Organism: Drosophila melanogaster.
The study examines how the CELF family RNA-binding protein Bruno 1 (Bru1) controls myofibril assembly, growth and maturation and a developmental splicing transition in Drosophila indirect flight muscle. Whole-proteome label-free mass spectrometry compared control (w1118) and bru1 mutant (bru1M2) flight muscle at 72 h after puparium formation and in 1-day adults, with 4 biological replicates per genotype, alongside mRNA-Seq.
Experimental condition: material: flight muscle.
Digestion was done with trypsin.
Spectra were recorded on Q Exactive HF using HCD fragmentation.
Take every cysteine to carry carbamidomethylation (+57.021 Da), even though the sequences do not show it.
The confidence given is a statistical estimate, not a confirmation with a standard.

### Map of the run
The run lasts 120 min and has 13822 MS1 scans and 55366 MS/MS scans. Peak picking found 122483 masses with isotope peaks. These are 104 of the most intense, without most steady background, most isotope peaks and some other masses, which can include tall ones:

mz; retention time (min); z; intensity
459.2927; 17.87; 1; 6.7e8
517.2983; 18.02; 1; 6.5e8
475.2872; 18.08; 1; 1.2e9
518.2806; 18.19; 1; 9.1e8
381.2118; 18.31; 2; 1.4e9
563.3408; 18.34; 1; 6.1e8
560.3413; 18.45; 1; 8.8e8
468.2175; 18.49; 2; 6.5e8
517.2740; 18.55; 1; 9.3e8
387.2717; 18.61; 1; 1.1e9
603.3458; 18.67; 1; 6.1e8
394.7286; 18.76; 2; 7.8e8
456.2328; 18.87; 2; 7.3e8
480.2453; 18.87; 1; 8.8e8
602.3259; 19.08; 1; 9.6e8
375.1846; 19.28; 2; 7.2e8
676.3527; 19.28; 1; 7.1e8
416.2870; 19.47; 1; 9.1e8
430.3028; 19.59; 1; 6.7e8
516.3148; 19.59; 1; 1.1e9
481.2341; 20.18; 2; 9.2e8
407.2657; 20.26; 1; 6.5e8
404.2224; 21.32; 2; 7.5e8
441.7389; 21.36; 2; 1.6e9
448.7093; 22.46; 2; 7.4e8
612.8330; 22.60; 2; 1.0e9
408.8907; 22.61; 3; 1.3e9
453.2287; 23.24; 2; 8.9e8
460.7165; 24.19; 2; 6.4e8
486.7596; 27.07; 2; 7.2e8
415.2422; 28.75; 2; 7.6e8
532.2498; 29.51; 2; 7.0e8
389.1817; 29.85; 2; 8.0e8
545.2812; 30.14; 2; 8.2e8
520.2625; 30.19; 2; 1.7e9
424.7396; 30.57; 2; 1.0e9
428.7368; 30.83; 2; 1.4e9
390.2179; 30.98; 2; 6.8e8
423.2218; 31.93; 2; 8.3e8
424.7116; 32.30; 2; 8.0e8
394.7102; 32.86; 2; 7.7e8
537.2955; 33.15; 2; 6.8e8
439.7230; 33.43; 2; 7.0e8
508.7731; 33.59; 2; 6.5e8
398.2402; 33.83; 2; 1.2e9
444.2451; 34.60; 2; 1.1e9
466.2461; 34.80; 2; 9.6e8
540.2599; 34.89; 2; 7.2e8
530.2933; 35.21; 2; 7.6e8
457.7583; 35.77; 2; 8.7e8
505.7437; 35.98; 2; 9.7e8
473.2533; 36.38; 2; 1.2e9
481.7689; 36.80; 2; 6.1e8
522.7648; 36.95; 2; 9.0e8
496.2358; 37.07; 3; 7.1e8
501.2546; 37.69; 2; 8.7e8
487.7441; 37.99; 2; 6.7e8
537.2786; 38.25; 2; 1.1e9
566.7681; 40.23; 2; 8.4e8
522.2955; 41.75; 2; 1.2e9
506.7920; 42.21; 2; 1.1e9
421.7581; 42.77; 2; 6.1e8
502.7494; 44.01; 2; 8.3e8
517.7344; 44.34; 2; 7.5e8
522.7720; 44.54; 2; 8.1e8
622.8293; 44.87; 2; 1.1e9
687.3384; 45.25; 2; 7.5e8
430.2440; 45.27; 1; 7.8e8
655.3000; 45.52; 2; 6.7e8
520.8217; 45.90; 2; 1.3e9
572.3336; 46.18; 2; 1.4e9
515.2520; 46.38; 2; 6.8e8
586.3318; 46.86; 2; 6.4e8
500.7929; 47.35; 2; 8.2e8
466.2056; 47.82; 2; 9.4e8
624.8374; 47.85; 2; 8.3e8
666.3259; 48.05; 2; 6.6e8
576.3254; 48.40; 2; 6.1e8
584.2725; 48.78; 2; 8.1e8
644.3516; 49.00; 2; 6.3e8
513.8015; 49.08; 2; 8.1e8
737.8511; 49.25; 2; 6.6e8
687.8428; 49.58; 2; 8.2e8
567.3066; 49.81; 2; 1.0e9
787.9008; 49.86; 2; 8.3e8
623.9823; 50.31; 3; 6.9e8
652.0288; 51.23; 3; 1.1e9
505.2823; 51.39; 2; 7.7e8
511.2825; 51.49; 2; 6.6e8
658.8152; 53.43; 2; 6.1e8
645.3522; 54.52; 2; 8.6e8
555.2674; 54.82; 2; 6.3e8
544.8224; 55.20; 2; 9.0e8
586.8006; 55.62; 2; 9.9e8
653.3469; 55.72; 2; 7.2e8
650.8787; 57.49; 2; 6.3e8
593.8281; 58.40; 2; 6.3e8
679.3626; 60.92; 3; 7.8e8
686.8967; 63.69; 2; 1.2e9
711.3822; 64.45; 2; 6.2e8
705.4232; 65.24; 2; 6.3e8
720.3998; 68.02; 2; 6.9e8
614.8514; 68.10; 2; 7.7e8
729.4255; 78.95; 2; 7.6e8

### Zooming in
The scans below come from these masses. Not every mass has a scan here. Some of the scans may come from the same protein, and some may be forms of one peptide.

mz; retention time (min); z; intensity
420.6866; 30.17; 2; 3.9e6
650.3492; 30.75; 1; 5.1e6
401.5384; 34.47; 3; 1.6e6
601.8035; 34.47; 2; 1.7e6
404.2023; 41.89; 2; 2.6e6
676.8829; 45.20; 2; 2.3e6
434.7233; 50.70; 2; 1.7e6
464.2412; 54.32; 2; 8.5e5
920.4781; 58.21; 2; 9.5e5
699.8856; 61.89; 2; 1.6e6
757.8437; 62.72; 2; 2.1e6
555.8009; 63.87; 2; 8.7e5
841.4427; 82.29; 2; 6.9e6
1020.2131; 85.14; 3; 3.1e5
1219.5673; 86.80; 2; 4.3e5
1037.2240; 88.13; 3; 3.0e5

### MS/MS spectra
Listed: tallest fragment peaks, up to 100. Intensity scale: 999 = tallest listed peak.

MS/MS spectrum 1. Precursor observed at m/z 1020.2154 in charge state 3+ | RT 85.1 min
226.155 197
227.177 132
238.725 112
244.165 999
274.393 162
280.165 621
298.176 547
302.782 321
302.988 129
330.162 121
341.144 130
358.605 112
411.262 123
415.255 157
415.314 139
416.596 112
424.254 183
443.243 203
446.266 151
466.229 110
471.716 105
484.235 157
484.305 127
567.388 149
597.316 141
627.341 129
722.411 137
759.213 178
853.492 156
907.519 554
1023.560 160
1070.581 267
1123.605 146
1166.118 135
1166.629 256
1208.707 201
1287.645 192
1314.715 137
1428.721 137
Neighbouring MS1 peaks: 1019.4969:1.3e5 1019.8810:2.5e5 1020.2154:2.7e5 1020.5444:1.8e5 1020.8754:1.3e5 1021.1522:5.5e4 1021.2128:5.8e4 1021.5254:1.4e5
Best hit: GEPSLIESLIIAEYLDDKYPENPLLPK isolated at M+2
Conf.: fairly high
Fragment assignments: 226.155 (y(2)-18); 244.165 (y(2)); 280.165 (internal-PSL-18); 298.176 (internal-PSL); 330.162 (internal-IES); 341.144 (internal-PEN); 443.243 (internal-SLIE); 466.229 (b(5)-18); 484.235 (b(5)); 567.388 (y(5)); 597.316 (b(6)); 907.519 (y(8)); 1070.581 (y(9)); 1166.118 (y(20)^2); 1166.629 (y(20)^2 M+1); 1428.721 (y(12))

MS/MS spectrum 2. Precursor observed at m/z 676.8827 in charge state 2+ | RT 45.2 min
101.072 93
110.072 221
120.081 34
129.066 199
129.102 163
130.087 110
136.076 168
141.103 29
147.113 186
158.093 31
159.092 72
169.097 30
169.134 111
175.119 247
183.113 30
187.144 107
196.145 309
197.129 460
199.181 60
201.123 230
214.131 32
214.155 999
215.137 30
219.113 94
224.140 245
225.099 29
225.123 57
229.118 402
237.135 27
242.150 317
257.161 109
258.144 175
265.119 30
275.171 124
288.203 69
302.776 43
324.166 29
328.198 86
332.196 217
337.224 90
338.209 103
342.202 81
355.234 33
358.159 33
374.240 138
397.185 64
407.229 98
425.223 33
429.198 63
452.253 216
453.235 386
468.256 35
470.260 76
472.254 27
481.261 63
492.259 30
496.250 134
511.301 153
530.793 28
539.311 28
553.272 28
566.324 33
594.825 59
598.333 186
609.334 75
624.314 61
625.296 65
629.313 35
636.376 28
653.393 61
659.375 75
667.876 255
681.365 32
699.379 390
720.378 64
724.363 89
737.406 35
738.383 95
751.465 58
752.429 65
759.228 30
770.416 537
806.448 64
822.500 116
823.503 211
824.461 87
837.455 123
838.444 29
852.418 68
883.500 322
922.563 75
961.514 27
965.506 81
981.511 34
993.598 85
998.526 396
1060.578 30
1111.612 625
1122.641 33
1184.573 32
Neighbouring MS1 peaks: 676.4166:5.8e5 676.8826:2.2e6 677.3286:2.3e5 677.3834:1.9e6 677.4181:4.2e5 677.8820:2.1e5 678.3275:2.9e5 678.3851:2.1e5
Best hit: QILDLATSHVQK
Conf.: high
Fragment assignments: 101.072 (a(1)); 110.072 (immonium H); 129.102 (y(1)-18); 130.087 (y(1)-17); 147.113 (y(1)); 201.123 (internal-LD-28); 214.155 (a(2)); 224.140 (b(2)-18); 225.099 (internal-SH); 225.123 (b(2)-17); 229.118 (internal-LD); 237.135 (internal-HV); 242.150 (b(2)); 257.161 (y(2)-18); 258.144 (y(2)-17); 275.171 (y(2)); 324.166 (internal-SHV); 337.224 (b(3)-18); 338.209 (b(3)-17); 342.202 (internal-ILD); 355.234 (b(3)); 374.240 (y(3)); 397.185 (internal-ATSH); 452.253 (b(4)-18); 453.235 (b(4)-17); 470.260 (b(4)); 481.261 (b(9)-18^2); 511.301 (y(4)); 530.793 (b(10)-18^2); 566.324 (b(5)-17); 594.825 (b(11)-18^2); 598.333 (y(5)); 636.376 (b(6)-18); 667.876 (precursor-18^2); 681.365 (y(6)-18); 699.379 (y(6)); 770.416 (y(7)); 883.500 (y(8)); 961.514 (b(9)-18); 998.526 (y(9)); 1060.578 (b(10)-18); 1111.612 (y(10))

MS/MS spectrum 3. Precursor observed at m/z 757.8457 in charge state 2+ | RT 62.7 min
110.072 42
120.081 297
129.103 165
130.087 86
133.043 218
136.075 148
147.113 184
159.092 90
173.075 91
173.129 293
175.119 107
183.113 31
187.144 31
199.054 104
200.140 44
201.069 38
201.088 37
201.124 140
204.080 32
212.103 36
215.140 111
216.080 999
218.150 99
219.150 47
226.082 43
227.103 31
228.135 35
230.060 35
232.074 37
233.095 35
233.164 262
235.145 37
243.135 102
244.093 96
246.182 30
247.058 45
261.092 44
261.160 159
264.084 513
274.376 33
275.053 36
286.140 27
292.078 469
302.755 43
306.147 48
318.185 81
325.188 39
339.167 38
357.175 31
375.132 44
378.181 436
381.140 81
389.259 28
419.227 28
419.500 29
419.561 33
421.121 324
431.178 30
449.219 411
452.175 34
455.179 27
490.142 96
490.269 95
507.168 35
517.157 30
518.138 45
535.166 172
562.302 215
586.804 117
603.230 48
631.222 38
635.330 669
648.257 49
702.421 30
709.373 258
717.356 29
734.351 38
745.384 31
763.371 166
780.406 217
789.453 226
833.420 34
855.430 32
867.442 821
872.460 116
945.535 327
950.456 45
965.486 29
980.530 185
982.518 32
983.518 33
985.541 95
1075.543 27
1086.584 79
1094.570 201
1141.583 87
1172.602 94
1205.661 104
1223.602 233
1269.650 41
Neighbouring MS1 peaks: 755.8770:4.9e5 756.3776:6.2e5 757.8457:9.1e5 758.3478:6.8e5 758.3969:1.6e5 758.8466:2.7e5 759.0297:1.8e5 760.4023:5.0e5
Best hit: CMENISAFLACAK
Conf.: high
Fragment assignments: 120.081 (immonium F); 129.103 (y(1)-18); 130.087 (y(1)-17); 133.043 (a(1)); 147.113 (y(1)); 200.140 (y(2)-18); 201.124 (y(2)-17); 204.080 (internal-AC-28); 218.150 (y(2)); 226.082 (internal-EN-18); 228.135 (internal-NI); 232.074 (internal-AC); 233.095 (internal-ME-28); 233.164 (internal-FL-28); 244.093 (internal-EN); 261.092 (internal-ME); 261.160 (internal-FL); 264.084 (a(2)); 292.078 (b(2)); 306.147 (internal-SAF); 339.167 (internal-ENI-18); 357.175 (internal-ENI); 375.132 (internal-MEN); 378.181 (y(3)); 419.227 (internal-ISAF); 421.121 (b(3)); 449.219 (y(4)); 507.168 (a(4)); 517.157 (b(4)-18); 518.138 (b(4)-17); 535.166 (b(4)); 562.302 (y(5)); 631.222 (b(5)-17); 709.373 (y(6)); 780.406 (y(7)); 867.442 (y(8)); 980.530 (y(9)); 1094.570 (y(10)); 1223.602 (y(11))
Further peaks fit a co-eluting peptide: VFPPELVEQLGCK (2+), giving 734.351 (y(6)); 833.420 (y(7)); 1075.543 (y(9)); 1172.602 (y(10)); 1269.650 (y(11))

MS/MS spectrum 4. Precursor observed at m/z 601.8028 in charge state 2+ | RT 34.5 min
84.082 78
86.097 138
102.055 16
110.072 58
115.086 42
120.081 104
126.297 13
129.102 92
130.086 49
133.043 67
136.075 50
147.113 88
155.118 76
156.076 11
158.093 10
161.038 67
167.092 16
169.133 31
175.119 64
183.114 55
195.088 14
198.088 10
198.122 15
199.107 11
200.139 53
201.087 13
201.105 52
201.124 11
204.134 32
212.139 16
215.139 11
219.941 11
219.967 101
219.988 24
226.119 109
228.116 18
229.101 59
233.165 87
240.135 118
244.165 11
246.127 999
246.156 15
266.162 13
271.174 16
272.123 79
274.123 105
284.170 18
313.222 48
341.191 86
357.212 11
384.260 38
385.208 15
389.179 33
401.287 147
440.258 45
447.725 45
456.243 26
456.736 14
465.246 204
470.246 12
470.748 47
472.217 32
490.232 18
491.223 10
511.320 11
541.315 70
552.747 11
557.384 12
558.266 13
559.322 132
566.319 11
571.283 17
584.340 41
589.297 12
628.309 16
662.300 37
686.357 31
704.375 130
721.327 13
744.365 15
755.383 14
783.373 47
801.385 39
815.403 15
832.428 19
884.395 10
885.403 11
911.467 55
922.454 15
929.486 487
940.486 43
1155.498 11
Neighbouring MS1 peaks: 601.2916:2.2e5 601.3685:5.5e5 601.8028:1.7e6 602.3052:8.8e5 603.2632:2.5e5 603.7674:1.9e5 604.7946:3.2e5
Best hit: CIPQYTVGHK
Conf.: high
Fragment assignments: 84.082 (immonium K-17); 86.097 (immonium L/I); 110.072 (immonium H); 129.102 (y(1)-18); 130.086 (y(1)-17); 133.043 (a(1)); 136.075 (immonium Y); 147.113 (y(1)); 167.092 (internal-GH-28); 183.114 (internal-TV-18); 195.088 (internal-GH); 198.122 (internal-PQ-28); 201.124 (internal-TV); 226.119 (internal-PQ); 246.127 (a(2)); 266.162 (y(2)-18); 274.123 (b(2)); 284.170 (y(2)); 341.191 (y(3)); 440.258 (y(4)); 456.243 (y(8)-18^2); 456.736 (y(8)-17^2); 465.246 (y(8)^2); 490.232 (internal-PQYT); 541.315 (y(5)); 589.297 (internal-PQYTV); 662.300 (b(5)); 686.357 (y(6)-18); 704.375 (y(6)); 815.403 (y(7)-17); 832.428 (y(7)); 911.467 (y(8)-18); 929.486 (y(8))

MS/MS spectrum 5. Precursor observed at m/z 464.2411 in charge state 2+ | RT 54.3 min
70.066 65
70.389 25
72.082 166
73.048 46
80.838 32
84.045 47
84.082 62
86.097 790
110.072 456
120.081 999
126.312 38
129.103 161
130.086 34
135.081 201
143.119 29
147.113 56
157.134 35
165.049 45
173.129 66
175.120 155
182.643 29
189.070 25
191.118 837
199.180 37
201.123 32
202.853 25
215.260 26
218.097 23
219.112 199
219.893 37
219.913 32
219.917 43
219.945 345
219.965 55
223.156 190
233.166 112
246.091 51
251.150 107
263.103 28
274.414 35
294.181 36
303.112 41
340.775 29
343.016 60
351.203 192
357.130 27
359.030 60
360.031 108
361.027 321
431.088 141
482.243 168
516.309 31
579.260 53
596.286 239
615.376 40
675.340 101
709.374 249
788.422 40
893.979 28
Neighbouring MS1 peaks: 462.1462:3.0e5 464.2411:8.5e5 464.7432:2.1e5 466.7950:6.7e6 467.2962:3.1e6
Best hit: AFINMGFK
Conf.: high
Fragment assignments: 84.082 (immonium K-17); 86.097 (immonium L/I); 120.081 (immonium F); 129.103 (y(1)-18); 130.086 (y(1)-17); 147.113 (y(1)); 189.070 (internal-MG); 191.118 (a(2)); 218.097 (internal-NM-28); 219.112 (b(2)); 246.091 (internal-NM); 294.181 (y(2)); 303.112 (internal-NMG); 351.203 (y(3)); 482.243 (y(4)); 579.260 (y(5)-17); 596.286 (y(5)); 709.374 (y(6))

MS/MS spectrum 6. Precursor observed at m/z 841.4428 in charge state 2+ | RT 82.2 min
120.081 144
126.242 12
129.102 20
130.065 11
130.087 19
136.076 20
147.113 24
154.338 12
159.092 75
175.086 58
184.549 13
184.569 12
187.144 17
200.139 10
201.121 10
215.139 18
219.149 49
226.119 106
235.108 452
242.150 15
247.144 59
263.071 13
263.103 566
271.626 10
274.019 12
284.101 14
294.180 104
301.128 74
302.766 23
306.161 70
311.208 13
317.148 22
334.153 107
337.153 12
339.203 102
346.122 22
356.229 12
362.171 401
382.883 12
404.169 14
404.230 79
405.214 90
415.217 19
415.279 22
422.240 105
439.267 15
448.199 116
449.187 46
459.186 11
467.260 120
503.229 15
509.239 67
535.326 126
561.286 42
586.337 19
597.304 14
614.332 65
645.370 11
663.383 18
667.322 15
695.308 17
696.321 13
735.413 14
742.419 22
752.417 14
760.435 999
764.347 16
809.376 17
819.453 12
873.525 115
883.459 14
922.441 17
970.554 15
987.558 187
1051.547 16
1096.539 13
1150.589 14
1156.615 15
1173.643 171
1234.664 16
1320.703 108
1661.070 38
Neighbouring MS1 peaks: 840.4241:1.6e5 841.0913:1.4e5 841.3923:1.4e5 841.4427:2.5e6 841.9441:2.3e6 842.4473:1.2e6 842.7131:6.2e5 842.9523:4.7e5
Best hit: DFVFWNIPQIQFK
Conf.: high
Fragment assignments: 120.081 (immonium F); 129.102 (y(1)-18); 130.087 (y(1)-17); 147.113 (y(1)); 159.092 (immonium W); 219.149 (internal-FV-28); 226.119 (internal-PQ); 235.108 (a(2)); 242.150 (internal-QI); 247.144 (internal-FV); 263.103 (b(2)); 294.180 (y(2)); 301.128 (internal-WN); 306.161 (internal-FW-28); 334.153 (internal-FW); 339.203 (internal-IPQ); 362.171 (b(3)); 404.230 (y(3)-18); 405.214 (y(3)-17); 422.240 (y(3)); 448.199 (internal-FWN); 467.260 (internal-PQIQ); 509.239 (b(4)); 535.326 (y(4)); 561.286 (internal-FWNI); 614.332 (internal-PQIQF); 663.383 (y(5)); 760.435 (y(6)); 873.525 (y(7)); 922.441 (b(7)); 987.558 (y(8)); 1156.615 (y(9)-17); 1173.643 (y(9)); 1320.703 (y(10))

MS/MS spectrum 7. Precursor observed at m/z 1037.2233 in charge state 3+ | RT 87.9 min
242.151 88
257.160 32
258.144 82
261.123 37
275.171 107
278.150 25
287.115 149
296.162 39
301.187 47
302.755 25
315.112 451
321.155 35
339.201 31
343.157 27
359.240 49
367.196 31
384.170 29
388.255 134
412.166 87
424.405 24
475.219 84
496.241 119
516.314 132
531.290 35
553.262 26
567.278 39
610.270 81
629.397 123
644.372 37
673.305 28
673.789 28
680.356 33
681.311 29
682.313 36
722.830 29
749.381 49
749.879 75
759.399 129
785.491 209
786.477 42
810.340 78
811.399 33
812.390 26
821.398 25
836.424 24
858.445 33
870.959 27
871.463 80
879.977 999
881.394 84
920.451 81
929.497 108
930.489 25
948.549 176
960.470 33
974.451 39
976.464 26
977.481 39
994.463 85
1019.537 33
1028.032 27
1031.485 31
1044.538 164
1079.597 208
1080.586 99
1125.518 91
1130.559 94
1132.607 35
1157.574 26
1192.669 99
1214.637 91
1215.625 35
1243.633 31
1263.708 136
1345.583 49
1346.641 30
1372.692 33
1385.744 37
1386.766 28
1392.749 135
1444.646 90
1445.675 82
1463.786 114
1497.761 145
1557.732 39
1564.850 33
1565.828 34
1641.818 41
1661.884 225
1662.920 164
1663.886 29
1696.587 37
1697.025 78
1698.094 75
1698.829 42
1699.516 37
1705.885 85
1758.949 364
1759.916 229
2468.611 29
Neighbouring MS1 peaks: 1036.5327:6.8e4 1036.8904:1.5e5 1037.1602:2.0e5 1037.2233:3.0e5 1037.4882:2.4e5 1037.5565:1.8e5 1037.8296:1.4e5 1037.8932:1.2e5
Best hit: QQHPSLSAQLLSIPYVDVLVVNMQFPGK isolated at M+1
Conf.: low
Fragment assignments: 301.187 (y(3)); 821.398 (y(7)); 930.489 (b(17)-18^2); 977.481 (b(9)); 1019.537 (y(9)); 1132.607 (y(10)); 1192.669 (b(22)-18^2); 1385.744 (b(13)-18); 1663.886 (b(15)); 1705.885 (y(15))

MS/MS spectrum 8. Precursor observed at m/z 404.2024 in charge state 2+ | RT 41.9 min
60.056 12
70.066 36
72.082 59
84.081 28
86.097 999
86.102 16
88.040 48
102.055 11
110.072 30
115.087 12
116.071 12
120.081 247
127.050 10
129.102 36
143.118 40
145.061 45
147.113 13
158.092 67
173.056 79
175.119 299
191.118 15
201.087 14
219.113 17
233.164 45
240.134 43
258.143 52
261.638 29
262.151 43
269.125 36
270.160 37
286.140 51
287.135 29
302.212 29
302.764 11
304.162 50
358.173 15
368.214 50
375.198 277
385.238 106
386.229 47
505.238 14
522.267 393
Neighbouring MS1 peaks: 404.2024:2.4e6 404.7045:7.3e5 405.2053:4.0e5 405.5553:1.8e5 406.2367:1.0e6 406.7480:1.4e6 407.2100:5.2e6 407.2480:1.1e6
Best hit: DGLFAER
Conf.: high
Fragment assignments: 86.097 (immonium L/I); 88.040 (a(1)); 102.055 (immonium E); 120.081 (immonium F); 145.061 (a(2)); 158.092 (y(1)-17); 173.056 (b(2)); 175.119 (y(1)); 191.118 (internal-FA-28); 201.087 (internal-AE); 219.113 (internal-FA); 258.143 (a(3)); 261.638 (y(4)^2); 286.140 (b(3)); 287.135 (y(2)-17); 304.162 (y(2)); 358.173 (y(3)-17); 375.198 (y(3)); 505.238 (y(4)-17); 522.267 (y(4))

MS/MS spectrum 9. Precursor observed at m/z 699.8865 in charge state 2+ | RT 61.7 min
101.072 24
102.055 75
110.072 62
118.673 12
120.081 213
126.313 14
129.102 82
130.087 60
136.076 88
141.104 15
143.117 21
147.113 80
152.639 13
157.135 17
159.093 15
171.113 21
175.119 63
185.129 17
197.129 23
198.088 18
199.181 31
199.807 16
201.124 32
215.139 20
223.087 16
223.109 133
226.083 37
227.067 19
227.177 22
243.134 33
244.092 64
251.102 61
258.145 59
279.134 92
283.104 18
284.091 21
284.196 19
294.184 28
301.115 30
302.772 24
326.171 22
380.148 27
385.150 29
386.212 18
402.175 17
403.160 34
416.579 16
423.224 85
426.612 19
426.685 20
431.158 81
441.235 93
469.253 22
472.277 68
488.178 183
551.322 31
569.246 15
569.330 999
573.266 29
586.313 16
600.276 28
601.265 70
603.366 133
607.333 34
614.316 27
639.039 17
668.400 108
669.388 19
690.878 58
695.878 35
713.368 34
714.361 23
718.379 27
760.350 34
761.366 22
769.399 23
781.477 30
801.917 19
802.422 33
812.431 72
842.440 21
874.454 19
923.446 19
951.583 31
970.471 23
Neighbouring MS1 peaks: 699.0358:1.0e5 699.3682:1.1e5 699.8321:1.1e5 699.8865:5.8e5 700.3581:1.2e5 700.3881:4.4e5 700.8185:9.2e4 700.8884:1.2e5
Best hit: QDGFGLLVPPVEK
Conf.: high
Fragment assignments: 101.072 (a(1)); 102.055 (immonium E); 120.081 (immonium F); 129.102 (y(1)-18); 130.087 (y(1)-17); 143.117 (internal-GL-28); 147.113 (y(1)); 171.113 (internal-GL); 197.129 (internal-VP); 199.181 (internal-LL-28); 226.083 (b(2)-18); 227.067 (b(2)-17); 227.177 (internal-LL); 244.092 (b(2)); 258.145 (y(2)-18); 283.104 (b(3)-18); 284.091 (b(3)-17); 284.196 (internal-GLL); 294.184 (internal-VPP); 301.115 (b(3)); 326.171 (internal-PVE); 423.224 (internal-PPVE); 431.158 (b(4)-17); 472.277 (y(4)); 488.178 (b(5)-17); 551.322 (y(5)-18); 569.330 (y(5)); 600.276 (b(6)-18); 601.265 (b(6)-17); 668.400 (y(6)); 690.878 (precursor-18^2); 713.368 (b(7)-18); 781.477 (y(7)); 812.431 (b(8)-18); 951.583 (y(9))

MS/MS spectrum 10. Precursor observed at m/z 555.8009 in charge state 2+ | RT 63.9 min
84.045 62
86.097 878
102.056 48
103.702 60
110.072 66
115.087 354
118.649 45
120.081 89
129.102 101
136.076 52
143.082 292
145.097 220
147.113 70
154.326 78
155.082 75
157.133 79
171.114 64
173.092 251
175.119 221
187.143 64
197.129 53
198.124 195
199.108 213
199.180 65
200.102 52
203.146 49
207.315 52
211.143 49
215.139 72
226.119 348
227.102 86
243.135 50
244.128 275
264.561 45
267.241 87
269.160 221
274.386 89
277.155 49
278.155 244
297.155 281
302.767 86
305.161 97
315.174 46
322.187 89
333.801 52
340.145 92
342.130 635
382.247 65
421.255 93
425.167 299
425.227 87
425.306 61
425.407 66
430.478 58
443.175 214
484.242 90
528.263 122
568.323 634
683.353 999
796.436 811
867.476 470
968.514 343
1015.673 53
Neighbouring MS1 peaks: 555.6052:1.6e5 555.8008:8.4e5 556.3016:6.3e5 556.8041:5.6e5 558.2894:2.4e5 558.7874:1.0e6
Best hit: AATALDFVFR
Conf.: high
Fragment assignments: 86.097 (immonium L/I); 115.087 (a(2)); 120.081 (immonium F); 143.082 (b(2)); 145.097 (internal-AT-28); 155.082 (internal-AT-18); 173.092 (internal-AT); 175.119 (y(1)); 226.119 (b(3)-18); 244.128 (b(3)); 297.155 (b(4)-18); 305.161 (y(2)-17); 322.187 (y(2)); 421.255 (y(3)); 568.323 (y(4)); 683.353 (y(5)); 796.436 (y(6)); 867.476 (y(7)); 968.514 (y(8))

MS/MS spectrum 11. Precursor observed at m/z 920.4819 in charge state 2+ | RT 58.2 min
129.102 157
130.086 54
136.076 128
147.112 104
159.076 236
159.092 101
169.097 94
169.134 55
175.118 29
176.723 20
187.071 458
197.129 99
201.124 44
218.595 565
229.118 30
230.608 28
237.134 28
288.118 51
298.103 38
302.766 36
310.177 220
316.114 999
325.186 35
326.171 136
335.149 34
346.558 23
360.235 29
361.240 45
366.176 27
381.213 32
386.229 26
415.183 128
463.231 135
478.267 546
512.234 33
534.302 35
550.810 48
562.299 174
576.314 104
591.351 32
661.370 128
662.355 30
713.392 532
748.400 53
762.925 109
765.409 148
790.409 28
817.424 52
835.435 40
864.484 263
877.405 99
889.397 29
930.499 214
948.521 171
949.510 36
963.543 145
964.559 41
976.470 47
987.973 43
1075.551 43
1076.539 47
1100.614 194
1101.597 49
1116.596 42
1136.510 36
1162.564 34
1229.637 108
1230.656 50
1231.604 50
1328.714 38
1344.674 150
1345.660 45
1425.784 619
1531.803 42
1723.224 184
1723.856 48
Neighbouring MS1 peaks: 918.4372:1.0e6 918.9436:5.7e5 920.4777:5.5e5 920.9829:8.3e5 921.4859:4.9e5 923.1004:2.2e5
Best hit: DAEVPVEHVVSSLPAYK
Conf.: high
Fragment assignments: 129.102 (y(1)-18); 130.086 (y(1)-17); 136.076 (immonium Y); 147.112 (y(1)); 159.076 (a(2)); 169.097 (internal-PA); 169.134 (internal-VP-28); 187.071 (b(2)); 197.129 (internal-VP); 201.124 (internal-SL); 229.118 (internal-EV); 237.134 (internal-HV); 288.118 (a(3)); 298.103 (b(3)-18); 310.177 (y(2)); 316.114 (b(3)); 326.171 (internal-EVP); 366.176 (internal-VEH); 381.213 (y(3)); 415.183 (b(4)); 463.231 (internal-PVEH); 478.267 (y(4)); 512.234 (b(5)); 550.810 (y(10)^2); 562.299 (internal-PVEHV); 591.351 (y(5)); 661.370 (internal-PVEHVV); 713.392 (y(13)^2); 748.400 (y(7)-17); 762.925 (y(14)^2); 765.409 (y(7)); 864.484 (y(8)); 877.405 (b(8)); 963.543 (y(9)); 976.470 (b(9)); 1075.551 (b(10)); 1100.614 (y(10)); 1162.564 (b(11)); 1229.637 (y(11)); 1231.604 (b(12)-18); 1328.714 (y(12)); 1344.674 (b(13)-18); 1425.784 (y(13))

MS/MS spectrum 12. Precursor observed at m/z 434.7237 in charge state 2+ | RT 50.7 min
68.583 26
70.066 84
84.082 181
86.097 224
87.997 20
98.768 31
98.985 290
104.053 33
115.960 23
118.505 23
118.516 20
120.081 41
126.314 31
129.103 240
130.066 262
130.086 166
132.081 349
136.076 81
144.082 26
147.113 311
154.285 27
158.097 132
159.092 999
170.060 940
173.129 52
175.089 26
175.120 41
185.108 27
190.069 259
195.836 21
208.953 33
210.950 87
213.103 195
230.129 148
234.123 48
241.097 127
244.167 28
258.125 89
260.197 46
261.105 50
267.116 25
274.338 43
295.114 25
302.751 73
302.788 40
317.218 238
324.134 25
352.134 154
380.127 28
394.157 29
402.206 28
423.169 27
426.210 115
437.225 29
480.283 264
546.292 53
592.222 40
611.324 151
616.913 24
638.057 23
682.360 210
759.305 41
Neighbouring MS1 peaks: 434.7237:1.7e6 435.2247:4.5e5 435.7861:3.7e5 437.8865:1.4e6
Best hit: WAMYGLK
Conf.: high
Fragment assignments: 84.082 (immonium K-17); 86.097 (immonium L/I); 104.053 (immonium M); 129.103 (y(1)-18); 130.086 (y(1)-17); 136.076 (immonium Y); 147.113 (y(1)); 159.092 (immonium W); 230.129 (a(2)); 258.125 (b(2)); 260.197 (y(2)); 317.218 (y(3)); 352.134 (internal-MYG); 423.169 (internal-AMYG); 426.210 (precursor-17^2); 480.283 (y(4)); 611.324 (y(5)); 682.360 (y(6))

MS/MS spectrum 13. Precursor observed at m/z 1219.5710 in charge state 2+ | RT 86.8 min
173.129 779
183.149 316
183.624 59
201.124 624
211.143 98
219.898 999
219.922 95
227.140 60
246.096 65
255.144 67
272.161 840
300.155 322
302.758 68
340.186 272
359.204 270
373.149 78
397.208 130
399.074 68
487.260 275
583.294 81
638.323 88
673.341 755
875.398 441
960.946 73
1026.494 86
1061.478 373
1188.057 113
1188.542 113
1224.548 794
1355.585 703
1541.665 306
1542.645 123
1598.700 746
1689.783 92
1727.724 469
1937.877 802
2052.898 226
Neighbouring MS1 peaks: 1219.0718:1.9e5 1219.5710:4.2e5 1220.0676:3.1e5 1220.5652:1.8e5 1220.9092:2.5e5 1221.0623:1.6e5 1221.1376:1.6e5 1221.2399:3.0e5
Best hit: SIALDPIEGWMYWSDWGASPR isolated at M+1
Conf.: high
Fragment assignments: 173.129 (a(2)); 183.149 (internal-PI-28); 201.124 (b(2)); 211.143 (internal-PI); 255.144 (y(2)-17); 272.161 (b(3)); 300.155 (internal-ALD); 340.186 (internal-PIE); 359.204 (y(3)); 373.149 (internal-EGW); 397.208 (internal-ALDP); 487.260 (y(5)); 673.341 (y(6)); 875.398 (y(8)); 1061.478 (y(9)); 1224.548 (y(10)); 1355.585 (y(11)); 1541.665 (y(12)); 1598.700 (y(13)); 1727.724 (y(14)); 1937.877 (y(16)); 2052.898 (y(17))

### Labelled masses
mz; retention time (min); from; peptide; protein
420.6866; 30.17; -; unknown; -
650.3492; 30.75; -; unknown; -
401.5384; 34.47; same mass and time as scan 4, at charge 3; CIPQYTVGHK; Ppox
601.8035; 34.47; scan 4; CIPQYTVGHK; Ppox
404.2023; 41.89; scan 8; DGLFAER; Ppox
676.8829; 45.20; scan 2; QILDLATSHVQK; Ppox
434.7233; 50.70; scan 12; WAMYGLK; Ppox
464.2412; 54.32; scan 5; AFINMGFK; LpR1
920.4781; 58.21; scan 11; DAEVPVEHVVSSLPAYK; Ppox
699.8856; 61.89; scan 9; QDGFGLLVPPVEK; Ppox
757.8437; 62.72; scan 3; CMENISAFLACAK; Chd64
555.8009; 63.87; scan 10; AATALDFVFR; LpR1
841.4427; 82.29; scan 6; DFVFWNIPQIQFK; mRpS25
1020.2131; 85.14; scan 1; GEPSLIESLIIAEYLDDKYPENPLLPK isolated at M+2; GstO3
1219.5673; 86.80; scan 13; SIALDPIEGWMYWSDWGASPR isolated at M+1; LpR1
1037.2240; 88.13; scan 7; QQHPSLSAQLLSIPYVDVLVVNMQFPGK isolated at M+1 (uncertain); Ppox, if the peptide is right

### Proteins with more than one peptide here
- Scans 2, 4, 8, 9, 11 and 12: 6 peptides of Protoporphyrinogen oxidase (Ppox, Q9VC52). These scans cover residues 214-220, 233-239, 282-298, 336-348, 390-401 and 420-429 of its 475 residues. Scan 7 may belong here too.
- Scans 5, 10 and 13: 3 peptides of Lipophorin receptor 1, isoform K (LpR1, A8JRD0). These scans cover residues 107-114, 626-635 and 716-736 of its 1076 residues.